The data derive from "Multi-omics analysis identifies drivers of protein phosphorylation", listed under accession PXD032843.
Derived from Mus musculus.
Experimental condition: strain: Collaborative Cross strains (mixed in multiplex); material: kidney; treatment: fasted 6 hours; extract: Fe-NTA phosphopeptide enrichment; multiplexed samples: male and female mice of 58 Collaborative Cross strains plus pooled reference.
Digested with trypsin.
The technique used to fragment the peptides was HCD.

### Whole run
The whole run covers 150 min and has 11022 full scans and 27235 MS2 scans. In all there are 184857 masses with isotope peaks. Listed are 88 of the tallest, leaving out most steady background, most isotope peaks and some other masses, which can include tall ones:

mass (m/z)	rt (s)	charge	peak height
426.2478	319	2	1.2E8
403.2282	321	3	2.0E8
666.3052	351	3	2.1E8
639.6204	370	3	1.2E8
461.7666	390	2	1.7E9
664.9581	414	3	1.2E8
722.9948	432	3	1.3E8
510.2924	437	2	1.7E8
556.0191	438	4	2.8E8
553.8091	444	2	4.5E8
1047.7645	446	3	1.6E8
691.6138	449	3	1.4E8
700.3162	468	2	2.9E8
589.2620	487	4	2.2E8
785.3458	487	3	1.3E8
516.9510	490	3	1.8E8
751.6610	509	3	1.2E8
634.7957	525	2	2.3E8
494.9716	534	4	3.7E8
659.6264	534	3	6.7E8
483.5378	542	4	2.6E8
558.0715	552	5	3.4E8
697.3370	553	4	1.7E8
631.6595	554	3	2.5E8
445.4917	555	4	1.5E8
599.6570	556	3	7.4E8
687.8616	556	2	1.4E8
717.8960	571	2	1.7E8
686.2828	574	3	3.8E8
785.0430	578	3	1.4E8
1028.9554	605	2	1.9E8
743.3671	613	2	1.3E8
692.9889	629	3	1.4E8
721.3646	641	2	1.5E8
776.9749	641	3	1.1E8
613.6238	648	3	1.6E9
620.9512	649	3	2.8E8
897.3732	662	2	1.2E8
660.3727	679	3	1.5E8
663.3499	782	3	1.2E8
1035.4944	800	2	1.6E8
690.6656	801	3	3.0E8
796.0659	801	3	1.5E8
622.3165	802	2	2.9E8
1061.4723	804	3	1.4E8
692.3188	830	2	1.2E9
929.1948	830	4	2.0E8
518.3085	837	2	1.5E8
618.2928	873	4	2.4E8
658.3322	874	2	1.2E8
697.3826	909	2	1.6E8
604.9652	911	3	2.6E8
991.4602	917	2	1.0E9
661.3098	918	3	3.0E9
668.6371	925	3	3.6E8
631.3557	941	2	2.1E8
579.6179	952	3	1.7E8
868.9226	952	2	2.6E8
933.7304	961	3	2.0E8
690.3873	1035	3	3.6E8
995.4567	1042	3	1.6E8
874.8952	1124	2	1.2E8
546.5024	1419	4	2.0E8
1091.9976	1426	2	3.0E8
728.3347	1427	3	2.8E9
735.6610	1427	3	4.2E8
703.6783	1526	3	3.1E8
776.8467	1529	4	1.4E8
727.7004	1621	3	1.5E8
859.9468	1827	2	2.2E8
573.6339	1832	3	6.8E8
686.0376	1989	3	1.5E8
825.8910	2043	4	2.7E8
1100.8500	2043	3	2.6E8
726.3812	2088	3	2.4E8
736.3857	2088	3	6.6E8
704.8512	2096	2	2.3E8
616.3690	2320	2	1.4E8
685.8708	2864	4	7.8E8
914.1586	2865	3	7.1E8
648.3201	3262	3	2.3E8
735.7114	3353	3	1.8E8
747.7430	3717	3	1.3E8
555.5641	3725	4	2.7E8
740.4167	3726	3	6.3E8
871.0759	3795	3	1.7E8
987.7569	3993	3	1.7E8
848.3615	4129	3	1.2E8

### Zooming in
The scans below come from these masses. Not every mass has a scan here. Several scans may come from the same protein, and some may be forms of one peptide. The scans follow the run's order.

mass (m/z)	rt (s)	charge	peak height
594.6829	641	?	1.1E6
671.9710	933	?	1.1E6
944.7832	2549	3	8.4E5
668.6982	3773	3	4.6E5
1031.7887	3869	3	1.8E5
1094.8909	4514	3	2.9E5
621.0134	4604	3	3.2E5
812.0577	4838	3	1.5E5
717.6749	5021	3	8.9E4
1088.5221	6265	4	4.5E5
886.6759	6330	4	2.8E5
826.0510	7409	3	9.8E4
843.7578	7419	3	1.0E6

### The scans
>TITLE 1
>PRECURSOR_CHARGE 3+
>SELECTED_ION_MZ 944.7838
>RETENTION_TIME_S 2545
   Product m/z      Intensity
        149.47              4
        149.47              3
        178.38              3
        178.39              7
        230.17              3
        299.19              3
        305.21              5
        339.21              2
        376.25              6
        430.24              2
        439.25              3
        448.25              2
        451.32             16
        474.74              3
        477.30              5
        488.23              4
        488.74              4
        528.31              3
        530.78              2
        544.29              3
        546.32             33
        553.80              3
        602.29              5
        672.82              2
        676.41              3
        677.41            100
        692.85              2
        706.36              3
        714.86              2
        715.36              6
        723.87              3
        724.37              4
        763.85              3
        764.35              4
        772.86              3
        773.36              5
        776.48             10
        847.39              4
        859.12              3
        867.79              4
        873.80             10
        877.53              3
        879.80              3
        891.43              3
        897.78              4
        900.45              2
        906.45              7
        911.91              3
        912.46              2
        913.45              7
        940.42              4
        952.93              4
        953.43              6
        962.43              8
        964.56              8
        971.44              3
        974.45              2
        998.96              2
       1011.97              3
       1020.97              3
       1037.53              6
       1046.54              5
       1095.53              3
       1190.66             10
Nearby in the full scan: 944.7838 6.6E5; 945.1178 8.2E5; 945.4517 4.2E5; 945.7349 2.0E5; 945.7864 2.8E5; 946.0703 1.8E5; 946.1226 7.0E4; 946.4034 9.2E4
Potential peptides:
#1 [TMTpro]-ATS[Phospho]PPHLDGTS[Phospho]NPESTVPEK[TMTpro], 0.65
#2 [TMTpro]-ATS[Phospho]PPHLDGT[Phospho]SNPESTVPEK[TMTpro], 0.35
The doubt is over which residue is modified.
Source protein: Protein PML (Pml, Q60953)
Peak annotations (best match):
ion	m/z
y_1+	451.32
y_3+	677.41
y_3++	339.21
y_4+	776.48
y_5+	877.53
y_6+	964.56
y_8+	1190.66
b_1+	376.25
b_2+	477.30
b_6++	488.23
b_8++	602.29
b_3-H3PO4+	546.32
b_6-H3PO4++	439.25
b_12-H3PO4++	772.86
tag ion	305.21
b_6++ M+1	488.74
b_12-H3PO4++ M+1	773.36

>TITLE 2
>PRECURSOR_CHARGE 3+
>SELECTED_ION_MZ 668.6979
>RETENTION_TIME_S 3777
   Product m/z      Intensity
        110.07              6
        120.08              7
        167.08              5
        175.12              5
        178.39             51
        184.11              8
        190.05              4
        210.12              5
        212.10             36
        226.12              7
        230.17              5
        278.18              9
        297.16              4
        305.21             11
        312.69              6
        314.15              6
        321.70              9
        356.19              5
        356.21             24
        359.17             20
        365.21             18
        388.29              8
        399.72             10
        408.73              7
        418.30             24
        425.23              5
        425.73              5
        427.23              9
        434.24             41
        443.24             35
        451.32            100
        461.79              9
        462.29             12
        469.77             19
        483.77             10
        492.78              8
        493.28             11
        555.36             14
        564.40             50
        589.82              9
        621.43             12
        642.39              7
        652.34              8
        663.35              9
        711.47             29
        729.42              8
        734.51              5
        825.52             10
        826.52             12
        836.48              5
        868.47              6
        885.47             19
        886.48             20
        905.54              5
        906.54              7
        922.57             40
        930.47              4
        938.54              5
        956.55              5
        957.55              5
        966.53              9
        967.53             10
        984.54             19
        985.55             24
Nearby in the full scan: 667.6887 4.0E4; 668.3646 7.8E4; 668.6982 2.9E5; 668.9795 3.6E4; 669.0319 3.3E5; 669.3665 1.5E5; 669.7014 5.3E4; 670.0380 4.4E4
Potential peptides:
#1 [TMTpro]-LHSSS[Phospho]SVPNFLK[TMTpro], 0.50
#2 [TMTpro]-LHSSSS[Phospho]VPNFLK[TMTpro], 0.30
#3 [TMTpro]-LHSS[Phospho]SSVPNFLK[TMTpro], 0.15
The doubt is over which residue is modified.
Source protein: TBC1 domain family member 1 (Tbc1d1, Q60949)
Peak annotations (best match):
ion	m/z
y_1+	451.32
y_2+	564.40
y_3+	711.47
y_4+	825.52
y_5+	922.57
y_5++	461.79
b_1+	418.30
b_2+	555.36
b_2++	278.18
b_3+	642.39
b_3++	321.70
b_4+	729.42
b_4++	365.21
y_5-NH3+	905.54
b_3-H2O++	312.69
b_4-H2O++	356.21
b_5-H3PO4++	399.72
b_6-H3PO4+	885.47
b_6-H3PO4++	443.24
b_7-H3PO4+	984.54
b_7-H3PO4++	492.78
internal PN-CO	184.11
internal PN	212.10
internal PNF	359.17
immonium H	110.07
immonium F	120.08
tag ion	305.21
b_6-H3PO4+ M+1	886.48
b_7-H3PO4+ M+1	985.55

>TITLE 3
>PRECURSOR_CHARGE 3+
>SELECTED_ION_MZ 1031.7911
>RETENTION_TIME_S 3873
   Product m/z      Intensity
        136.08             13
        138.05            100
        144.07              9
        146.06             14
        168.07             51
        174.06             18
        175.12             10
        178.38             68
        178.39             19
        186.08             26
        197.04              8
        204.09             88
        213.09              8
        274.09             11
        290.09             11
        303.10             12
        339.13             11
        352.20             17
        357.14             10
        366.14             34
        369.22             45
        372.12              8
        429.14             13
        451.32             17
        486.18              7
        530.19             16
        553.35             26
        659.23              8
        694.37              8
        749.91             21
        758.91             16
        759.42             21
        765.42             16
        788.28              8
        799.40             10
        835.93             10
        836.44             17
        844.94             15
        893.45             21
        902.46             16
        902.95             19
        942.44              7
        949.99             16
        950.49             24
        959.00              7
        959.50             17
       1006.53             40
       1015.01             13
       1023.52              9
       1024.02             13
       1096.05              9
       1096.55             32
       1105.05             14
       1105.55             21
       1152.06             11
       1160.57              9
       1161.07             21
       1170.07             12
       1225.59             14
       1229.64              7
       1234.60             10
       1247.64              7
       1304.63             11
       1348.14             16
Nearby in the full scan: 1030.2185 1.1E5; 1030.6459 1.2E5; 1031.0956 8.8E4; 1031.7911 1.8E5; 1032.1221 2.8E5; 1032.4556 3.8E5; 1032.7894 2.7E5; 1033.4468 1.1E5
Potential peptides:
#1 [Acetyl]-MES[Phospho]GTEEYELNGDLRPGSPGSPDALPPR, 0.45
#2 [Acetyl]-MESGTEEYELNGDLRPGS[Phospho]PGSPDALPPR, 0.20
#3 [Acetyl]-MESGTEEY[Phospho]ELNGDLRPGSPGSPDALPPR, 0.15
#4 [Acetyl]-MESGT[Phospho]EEYELNGDLRPGSPGSPDALPPR, 0.15
The doubt is over which residue is modified.
Source protein: Ninjurin-1 (Ninj1, O70131)
Peak annotations (best match):
ion	m/z
y_1+	175.12
y_3+	369.22
y_5+	553.35
y_7+	765.42
y_10+	1006.53
y_13+	1247.64
y_15++	758.91
y_17++	844.94
b_1+	174.06
b_2+	303.10
y_3-NH3+	352.20
y_15-H2O++	749.91
y_17-H2O++	835.93
y_18-NH3++	893.45
y_19-NH3++	949.99
y_21-NH3++	1096.05
y_22-NH3++	1160.57
b_3-H3PO4+	372.12
b_4-H3PO4+	429.14
b_5-H3PO4+	530.19
b_6-H3PO4+	659.23
b_7-H3PO4+	788.28
a_1+	146.06
internal GSPD	357.14
immonium Y	136.08
y_15++ M+1	759.42
y_17-H2O++ M+1	836.44
y_19-NH3++ M+1	950.49
y_22-NH3++ M+1	1161.07

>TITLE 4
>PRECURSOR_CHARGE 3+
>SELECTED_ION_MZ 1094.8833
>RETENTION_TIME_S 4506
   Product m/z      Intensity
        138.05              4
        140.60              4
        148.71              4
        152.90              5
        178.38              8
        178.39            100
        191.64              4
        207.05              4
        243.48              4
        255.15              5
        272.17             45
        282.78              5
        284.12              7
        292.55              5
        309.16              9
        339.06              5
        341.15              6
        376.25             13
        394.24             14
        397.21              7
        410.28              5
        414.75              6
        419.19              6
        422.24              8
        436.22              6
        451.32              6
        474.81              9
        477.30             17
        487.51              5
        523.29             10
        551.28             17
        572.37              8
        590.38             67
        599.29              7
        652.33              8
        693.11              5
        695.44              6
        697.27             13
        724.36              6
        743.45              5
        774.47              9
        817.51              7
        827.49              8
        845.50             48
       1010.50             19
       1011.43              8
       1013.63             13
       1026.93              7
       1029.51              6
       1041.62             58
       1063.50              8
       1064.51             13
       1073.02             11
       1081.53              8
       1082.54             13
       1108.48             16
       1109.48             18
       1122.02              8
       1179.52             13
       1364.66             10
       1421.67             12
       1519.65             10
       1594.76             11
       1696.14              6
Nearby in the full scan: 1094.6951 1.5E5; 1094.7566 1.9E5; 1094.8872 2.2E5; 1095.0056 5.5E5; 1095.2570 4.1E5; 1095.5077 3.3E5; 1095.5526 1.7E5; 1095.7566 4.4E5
Potential peptides:
#1 [TMTpro]-ATLPSAPVPGPGLETAGPADAPSGAVSGGGS[Phospho]PR, 0.80
#2 [TMTpro]-ATLPSAPVPGPGLETAGPADAPSGAVS[Phospho]GGGSPR, 0.10
The doubt is over which residue is modified.
Source protein: D site-binding protein (Dbp, Q60925)
Peak annotations (best match):
ion	m/z
y_2+	272.17
y_7+	697.27
y_11+	1011.43
y_12+	1108.48
y_13+	1179.52
y_17+	1519.65
b_1+	376.25
b_2+	477.30
b_3+	590.38
b_5+	774.47
b_6+	845.50
b_8+	1041.62
y_2-NH3+	255.15
y_7-H3PO4+	599.29
y_12-H3PO4+	1010.50
y_13-H3PO4+	1081.53
y_16-H3PO4+	1364.66
y_17-H3PO4+	1421.67
b_3-H2O+	572.37
b_6-H2O+	827.49
a_6+	817.51
a_8+	1013.63
internal PAD	284.12
internal PGPG	309.16
internal GPAD	341.15
internal PGLE	397.21
internal PGPGL	422.24
internal PGPGLE	551.28
y_12+ M+1	1109.48

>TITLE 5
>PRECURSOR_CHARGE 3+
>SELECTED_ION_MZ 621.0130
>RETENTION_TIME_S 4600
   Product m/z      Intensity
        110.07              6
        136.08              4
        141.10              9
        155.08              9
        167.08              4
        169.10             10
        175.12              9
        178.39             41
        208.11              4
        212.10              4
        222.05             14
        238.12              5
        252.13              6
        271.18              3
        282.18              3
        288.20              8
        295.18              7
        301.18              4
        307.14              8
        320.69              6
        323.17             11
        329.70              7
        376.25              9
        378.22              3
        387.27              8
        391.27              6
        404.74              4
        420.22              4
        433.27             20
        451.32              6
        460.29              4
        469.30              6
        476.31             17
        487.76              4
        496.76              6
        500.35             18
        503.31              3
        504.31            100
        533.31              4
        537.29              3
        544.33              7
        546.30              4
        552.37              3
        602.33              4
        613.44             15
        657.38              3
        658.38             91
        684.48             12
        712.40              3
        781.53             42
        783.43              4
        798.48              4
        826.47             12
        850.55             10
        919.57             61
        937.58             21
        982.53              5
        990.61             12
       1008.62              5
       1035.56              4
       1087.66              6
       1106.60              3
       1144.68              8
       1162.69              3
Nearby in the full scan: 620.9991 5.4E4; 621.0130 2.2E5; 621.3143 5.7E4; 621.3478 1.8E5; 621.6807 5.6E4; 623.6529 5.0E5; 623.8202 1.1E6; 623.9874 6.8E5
Potential peptides:
#1 [TMTpro]-AGAPGPASS[Phospho]PALLVLR, 0.98
Source protein: E3 ubiquitin-protein ligase RNF169 (Rnf169, E9Q7F2)
Peak annotations:
ion	m/z
y_1+	175.12
y_2+	288.20
y_3+	387.27
y_4+	500.35
y_5+	613.44
y_6+	684.48
y_7+	781.53
y_7++	391.27
y_9+	1035.56
y_10+	1106.60
y_11++	602.33
b_1+	376.25
b_2+	433.27
b_3+	504.31
b_5+	658.38
b_7+	826.47
y_2-NH3+	271.18
y_8-H3PO4+	850.55
y_9-H3PO4+	937.58
y_9-H3PO4++	469.30
y_10-H3PO4+	1008.62
y_12-H3PO4+	1162.69
b_9-H3PO4+	982.53
a_3+	476.31
a_7+	798.48
internal AP-CO	141.10
internal PG	155.08
internal AP	169.10
internal PGP	252.13
internal PAL	282.18
internal APGP	323.17

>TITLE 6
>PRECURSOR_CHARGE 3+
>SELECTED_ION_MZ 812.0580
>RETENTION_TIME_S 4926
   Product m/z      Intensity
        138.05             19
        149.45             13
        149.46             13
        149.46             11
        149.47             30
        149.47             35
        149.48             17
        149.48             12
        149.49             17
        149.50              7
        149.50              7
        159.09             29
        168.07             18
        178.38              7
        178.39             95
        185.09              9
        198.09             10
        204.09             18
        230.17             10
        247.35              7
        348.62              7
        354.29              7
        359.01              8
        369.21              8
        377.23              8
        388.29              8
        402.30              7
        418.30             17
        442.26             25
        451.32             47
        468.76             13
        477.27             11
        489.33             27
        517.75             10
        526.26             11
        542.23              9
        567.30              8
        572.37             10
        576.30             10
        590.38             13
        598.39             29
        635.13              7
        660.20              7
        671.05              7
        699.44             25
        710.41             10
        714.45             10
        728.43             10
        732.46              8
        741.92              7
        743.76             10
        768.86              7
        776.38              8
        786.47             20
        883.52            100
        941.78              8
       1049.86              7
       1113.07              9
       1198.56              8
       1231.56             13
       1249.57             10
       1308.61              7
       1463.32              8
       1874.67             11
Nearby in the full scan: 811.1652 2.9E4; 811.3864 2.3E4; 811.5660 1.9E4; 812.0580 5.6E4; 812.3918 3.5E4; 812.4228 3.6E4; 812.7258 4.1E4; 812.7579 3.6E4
Potential peptides:
#1 [TMTpro]-LATS[Phospho]S[Phospho]PEQSWPSTFK[TMTpro], 0.50
#2 [TMTpro]-LATSS[Phospho]PEQS[Phospho]WPSTFK[TMTpro], 0.35
#3 [TMTpro]-LATS[Phospho]SPEQS[Phospho]WPSTFK[TMTpro], 0.10
The doubt is over which residue is modified.
Source protein: Protein PML (Pml, Q60953)
Peak annotations (best match):
ion	m/z
y_1+	451.32
y_2+	598.39
y_3+	699.44
y_4+	786.47
y_5+	883.52
y_5++	442.26
b_1+	418.30
b_2+	489.33
b_3+	590.38
b_3-H2O+	572.37
immonium W	159.09

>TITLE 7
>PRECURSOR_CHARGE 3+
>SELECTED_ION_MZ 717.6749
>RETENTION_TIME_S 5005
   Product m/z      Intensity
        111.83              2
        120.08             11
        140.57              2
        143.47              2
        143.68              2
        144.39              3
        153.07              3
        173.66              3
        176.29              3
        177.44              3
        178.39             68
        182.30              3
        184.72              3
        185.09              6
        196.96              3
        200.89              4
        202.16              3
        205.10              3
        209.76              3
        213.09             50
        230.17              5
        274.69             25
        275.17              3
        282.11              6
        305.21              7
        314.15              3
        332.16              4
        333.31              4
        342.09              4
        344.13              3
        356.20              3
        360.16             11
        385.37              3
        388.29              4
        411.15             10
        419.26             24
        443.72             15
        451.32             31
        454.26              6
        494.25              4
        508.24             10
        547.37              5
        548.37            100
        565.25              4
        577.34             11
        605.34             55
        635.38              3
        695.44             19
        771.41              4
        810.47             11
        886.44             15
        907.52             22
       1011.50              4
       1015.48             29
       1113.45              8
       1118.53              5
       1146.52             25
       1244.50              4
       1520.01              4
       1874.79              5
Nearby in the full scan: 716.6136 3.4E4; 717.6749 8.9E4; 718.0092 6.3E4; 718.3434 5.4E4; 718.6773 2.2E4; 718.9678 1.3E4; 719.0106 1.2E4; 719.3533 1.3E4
Potential peptides:
#1 [TMTpro]-NWPS[Phospho]DEMPDFPK[TMTpro], 0.99
Source protein: Rho GTPase-activating protein 1 (Arhgap1, Q5FWK3)
Peak annotations:
ion	m/z
y_1+	451.32
y_2+	548.37
y_2++	274.69
y_3+	695.44
y_4+	810.47
y_5+	907.52
y_5++	454.26
b_1+	419.26
b_2+	605.34
b_6+	1113.45
b_7+	1244.50
b_4-H3PO4+	771.41
b_5-H3PO4+	886.44
b_6-H3PO4+	1015.48
b_7-H3PO4+	1146.52
a_2+	577.34
internal PD-CO	185.09
internal PD	213.09
internal MPD	344.13
internal PDF	360.16
immonium F	120.08
tag ion	305.21

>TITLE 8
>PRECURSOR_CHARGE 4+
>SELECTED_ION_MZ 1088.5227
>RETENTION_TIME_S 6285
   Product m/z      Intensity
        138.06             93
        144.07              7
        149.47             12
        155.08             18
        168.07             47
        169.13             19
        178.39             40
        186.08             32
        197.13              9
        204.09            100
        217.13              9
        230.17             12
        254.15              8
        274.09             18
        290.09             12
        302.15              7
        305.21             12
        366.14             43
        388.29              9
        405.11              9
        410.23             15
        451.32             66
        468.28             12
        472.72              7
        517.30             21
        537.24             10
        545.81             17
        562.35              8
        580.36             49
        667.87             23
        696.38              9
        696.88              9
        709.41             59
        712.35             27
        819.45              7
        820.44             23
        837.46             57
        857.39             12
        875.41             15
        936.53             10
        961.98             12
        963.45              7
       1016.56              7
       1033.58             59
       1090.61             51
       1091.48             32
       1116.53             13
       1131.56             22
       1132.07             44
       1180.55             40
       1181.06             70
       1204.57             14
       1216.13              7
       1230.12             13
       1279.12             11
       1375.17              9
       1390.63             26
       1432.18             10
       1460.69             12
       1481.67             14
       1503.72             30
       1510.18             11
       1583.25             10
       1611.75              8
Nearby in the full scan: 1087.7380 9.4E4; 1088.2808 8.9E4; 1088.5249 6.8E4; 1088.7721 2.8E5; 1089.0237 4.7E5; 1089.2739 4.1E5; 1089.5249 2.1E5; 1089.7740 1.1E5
Potential peptides:
#1 [TMTpro]-YEDYSELGELPPRS[Phospho]PLEPVC[Carbamidomethyl]EDGPFGPVQEEK[TMTpro], 0.99
Source protein: TBC1 domain family member 1 (Tbc1d1, Q60949)
Peak annotations:
ion	m/z
y_1+	451.32
y_2+	580.36
y_3+	709.41
y_4+	837.46
y_5+	936.53
y_6+	1033.58
y_6++	517.30
y_7+	1090.61
y_7++	545.81
y_9++	667.87
y_10++	696.38
b_1+	468.28
b_3+	712.35
b_4+	875.41
b_6+	1091.48
b_7+	1204.57
b_9+	1390.63
b_10+	1503.72
b_17++	1180.55
y_2-H2O+	562.35
y_4-H2O+	819.45
y_4-NH3+	820.44
y_4-H2O++	410.23
y_6-NH3+	1016.56
b_14-H3PO4++	961.98
b_17-H3PO4++	1131.56
internal GP	155.08
internal PV-CO	169.13
internal PV	197.13
internal GPV	254.15
internal GPF	302.15
internal C[Carbamidomethyl]ED	405.11
tag ion	305.21
y_10++ M+1	696.88
b_17-H3PO4++ M+1	1132.07
b_17++ M+1	1181.06

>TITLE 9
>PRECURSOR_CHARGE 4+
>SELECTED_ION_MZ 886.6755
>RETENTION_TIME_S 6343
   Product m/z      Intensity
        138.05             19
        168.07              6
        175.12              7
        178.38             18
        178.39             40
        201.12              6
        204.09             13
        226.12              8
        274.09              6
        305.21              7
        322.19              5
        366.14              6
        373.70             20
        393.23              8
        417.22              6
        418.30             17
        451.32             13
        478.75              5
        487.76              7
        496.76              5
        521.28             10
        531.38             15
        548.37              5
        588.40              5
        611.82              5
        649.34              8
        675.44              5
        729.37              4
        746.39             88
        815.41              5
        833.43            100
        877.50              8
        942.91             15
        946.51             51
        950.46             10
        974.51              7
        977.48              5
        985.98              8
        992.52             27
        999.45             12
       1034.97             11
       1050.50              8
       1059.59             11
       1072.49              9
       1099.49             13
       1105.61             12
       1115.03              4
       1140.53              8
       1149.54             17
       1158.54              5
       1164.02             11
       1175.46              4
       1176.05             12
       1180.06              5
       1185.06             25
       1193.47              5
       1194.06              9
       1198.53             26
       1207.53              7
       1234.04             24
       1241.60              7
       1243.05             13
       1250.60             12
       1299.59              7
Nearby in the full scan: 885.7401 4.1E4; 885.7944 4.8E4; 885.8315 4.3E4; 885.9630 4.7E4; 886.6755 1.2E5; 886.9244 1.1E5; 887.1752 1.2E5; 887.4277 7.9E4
Potential peptides:
#1 [TMTpro]-LLGSSDDLSS[Phospho]DSEGHIAEESALLSPQQAFR, 0.35
#2 [TMTpro]-LLGSSDDLSSDS[Phospho]EGHIAEESALLSPQQAFR, 0.30
#3 [TMTpro]-LLGSSDDLS[Phospho]SDSEGHIAEESALLSPQQAFR, 0.25
The doubt is over which residue is modified.
Source protein: TBC1 domain family member 1 (Tbc1d1, Q60949)
Peak annotations (best match):
ion	m/z
y_1+	175.12
y_2+	322.19
y_3+	393.23
y_4+	521.28
y_5+	649.34
y_6+	746.39
y_6++	373.70
y_7+	833.43
y_7++	417.22
y_8+	946.51
y_9+	1059.59
b_1+	418.30
b_2+	531.38
b_3+	588.40
b_4+	675.44
b_6+	877.50
b_7+	992.52
b_8+	1105.61
b_15++	942.91
b_16++	999.45
b_17++	1034.97
b_18++	1099.49
b_19++	1164.02
b_20++	1207.53
b_21++	1243.05
b_22++	1299.59
y_6-NH3+	729.37
y_7-H2O+	815.41
b_7-H2O+	974.51
b_16-H3PO4++	950.46
b_17-H3PO4++	985.98
b_18-H3PO4++	1050.50
b_19-H3PO4++	1115.03
b_20-H3PO4++	1158.54
b_20-H2O++	1198.53
b_21-H3PO4++	1194.06
b_21-H2O++	1234.04
b_22-H3PO4++	1250.60
internal LS	201.12
internal PQ	226.12
tag ion	305.21

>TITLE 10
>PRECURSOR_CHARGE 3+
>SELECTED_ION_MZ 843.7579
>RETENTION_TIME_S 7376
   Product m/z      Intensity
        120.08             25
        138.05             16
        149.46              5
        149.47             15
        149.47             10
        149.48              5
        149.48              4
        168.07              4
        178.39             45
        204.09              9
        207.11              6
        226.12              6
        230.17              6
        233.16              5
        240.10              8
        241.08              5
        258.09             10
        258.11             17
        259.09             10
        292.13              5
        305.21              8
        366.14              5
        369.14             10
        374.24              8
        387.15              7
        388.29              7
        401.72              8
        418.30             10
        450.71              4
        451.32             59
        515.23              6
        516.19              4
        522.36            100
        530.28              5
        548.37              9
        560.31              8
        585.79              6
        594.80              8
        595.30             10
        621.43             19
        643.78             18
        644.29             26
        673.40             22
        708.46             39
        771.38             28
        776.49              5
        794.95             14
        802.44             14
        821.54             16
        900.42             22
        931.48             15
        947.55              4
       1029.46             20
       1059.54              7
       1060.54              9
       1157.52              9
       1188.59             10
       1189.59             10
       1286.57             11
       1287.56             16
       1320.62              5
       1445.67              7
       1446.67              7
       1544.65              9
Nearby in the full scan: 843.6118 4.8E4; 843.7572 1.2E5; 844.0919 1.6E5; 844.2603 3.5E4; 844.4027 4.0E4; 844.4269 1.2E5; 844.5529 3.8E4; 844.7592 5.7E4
Potential peptides:
#1 [TMTpro]-S[Phospho]WIEEQEMGSFLSVAK[TMTpro], 0.99
Source protein: Cytosol aminopeptidase (Lap3, Q9CPY7)
Peak annotations:
ion	m/z
y_1+	451.32
y_2+	522.36
y_3+	621.43
y_4+	708.46
y_5+	821.54
b_3+	771.38
b_4+	900.42
b_5+	1029.46
b_6+	1157.52
b_7+	1286.57
b_2-H3PO4+	560.31
b_3-H3PO4+	673.40
b_4-H3PO4+	802.44
b_5-H3PO4+	931.48
b_6-H3PO4+	1059.54
b_7-H3PO4+	1188.59
internal EQ-H2O	240.10
internal EE-H2O	241.08
internal EQ	258.11
internal EE	259.09
internal GSF	292.13
internal EEQ-H2O	369.14
internal EEQ	387.15
internal EEQE	516.19
immonium F	120.08
tag ion	305.21
b_6-H3PO4+ M+1	1060.54
b_7-H3PO4+ M+1	1189.59
b_7+ M+1	1287.56

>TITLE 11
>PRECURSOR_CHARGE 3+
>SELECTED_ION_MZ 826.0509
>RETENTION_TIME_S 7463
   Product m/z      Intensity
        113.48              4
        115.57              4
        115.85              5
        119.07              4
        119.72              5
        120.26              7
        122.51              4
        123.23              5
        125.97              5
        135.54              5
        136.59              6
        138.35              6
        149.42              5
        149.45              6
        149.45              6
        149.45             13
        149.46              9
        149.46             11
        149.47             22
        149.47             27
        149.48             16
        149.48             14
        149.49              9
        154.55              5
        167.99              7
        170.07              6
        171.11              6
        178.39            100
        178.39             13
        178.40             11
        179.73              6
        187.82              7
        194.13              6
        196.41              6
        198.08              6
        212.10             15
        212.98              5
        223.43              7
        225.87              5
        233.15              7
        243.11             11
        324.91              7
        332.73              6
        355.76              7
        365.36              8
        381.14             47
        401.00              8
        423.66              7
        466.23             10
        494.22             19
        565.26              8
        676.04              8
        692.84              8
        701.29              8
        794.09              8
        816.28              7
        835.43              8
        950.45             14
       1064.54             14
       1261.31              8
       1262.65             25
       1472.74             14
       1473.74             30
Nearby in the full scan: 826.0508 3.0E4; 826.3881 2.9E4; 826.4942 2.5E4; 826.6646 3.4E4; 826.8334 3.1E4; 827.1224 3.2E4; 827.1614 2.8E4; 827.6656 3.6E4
Potential peptides: none found

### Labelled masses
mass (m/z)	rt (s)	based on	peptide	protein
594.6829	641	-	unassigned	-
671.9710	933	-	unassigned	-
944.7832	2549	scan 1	[TMTpro]-ATS[Phospho]PPHLDGTS[Phospho]NPESTVPEK[TMTpro] (site uncertain)	Pml
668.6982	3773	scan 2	[TMTpro]-LHSSS[Phospho]SVPNFLK[TMTpro] (site uncertain)	Tbc1d1
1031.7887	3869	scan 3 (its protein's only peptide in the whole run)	[Acetyl]-MES[Phospho]GTEEYELNGDLRPGSPGSPDALPPR (site uncertain)	Ninj1 (rests on one peptide)
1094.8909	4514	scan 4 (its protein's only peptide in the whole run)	[TMTpro]-ATLPSAPVPGPGLETAGPADAPSGAVSGGGS[Phospho]PR (site uncertain)	Dbp (rests on one peptide)
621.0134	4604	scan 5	[TMTpro]-AGAPGPASS[Phospho]PALLVLR	Rnf169
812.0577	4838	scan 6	[TMTpro]-LATS[Phospho]S[Phospho]PEQSWPSTFK[TMTpro] (site uncertain)	Pml
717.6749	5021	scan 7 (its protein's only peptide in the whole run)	[TMTpro]-NWPS[Phospho]DEMPDFPK[TMTpro]	Arhgap1 (rests on one peptide)
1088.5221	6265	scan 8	[TMTpro]-YEDYSELGELPPRS[Phospho]PLEPVC[Carbamidomethyl]EDGPFGPVQEEK[TMTpro]	Tbc1d1
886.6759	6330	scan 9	[TMTpro]-LLGSSDDLSS[Phospho]DSEGHIAEESALLSPQQAFR (site uncertain)	Tbc1d1
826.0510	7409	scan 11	unassigned	-
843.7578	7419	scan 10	[TMTpro]-S[Phospho]WIEEQEMGSFLSVAK[TMTpro]	Lap3

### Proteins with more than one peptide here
- Scans 1 and 6: 2 peptides of Protein PML (Pml, Q60953). These scans cover residues 511-545 of its 885 residues.
- Scans 2, 8 and 9: 3 peptides of TBC1 domain family member 1 (Tbc1d1, Q60949). These scans cover residues 556-585, 695-706 and 769-800 of its 1255 residues.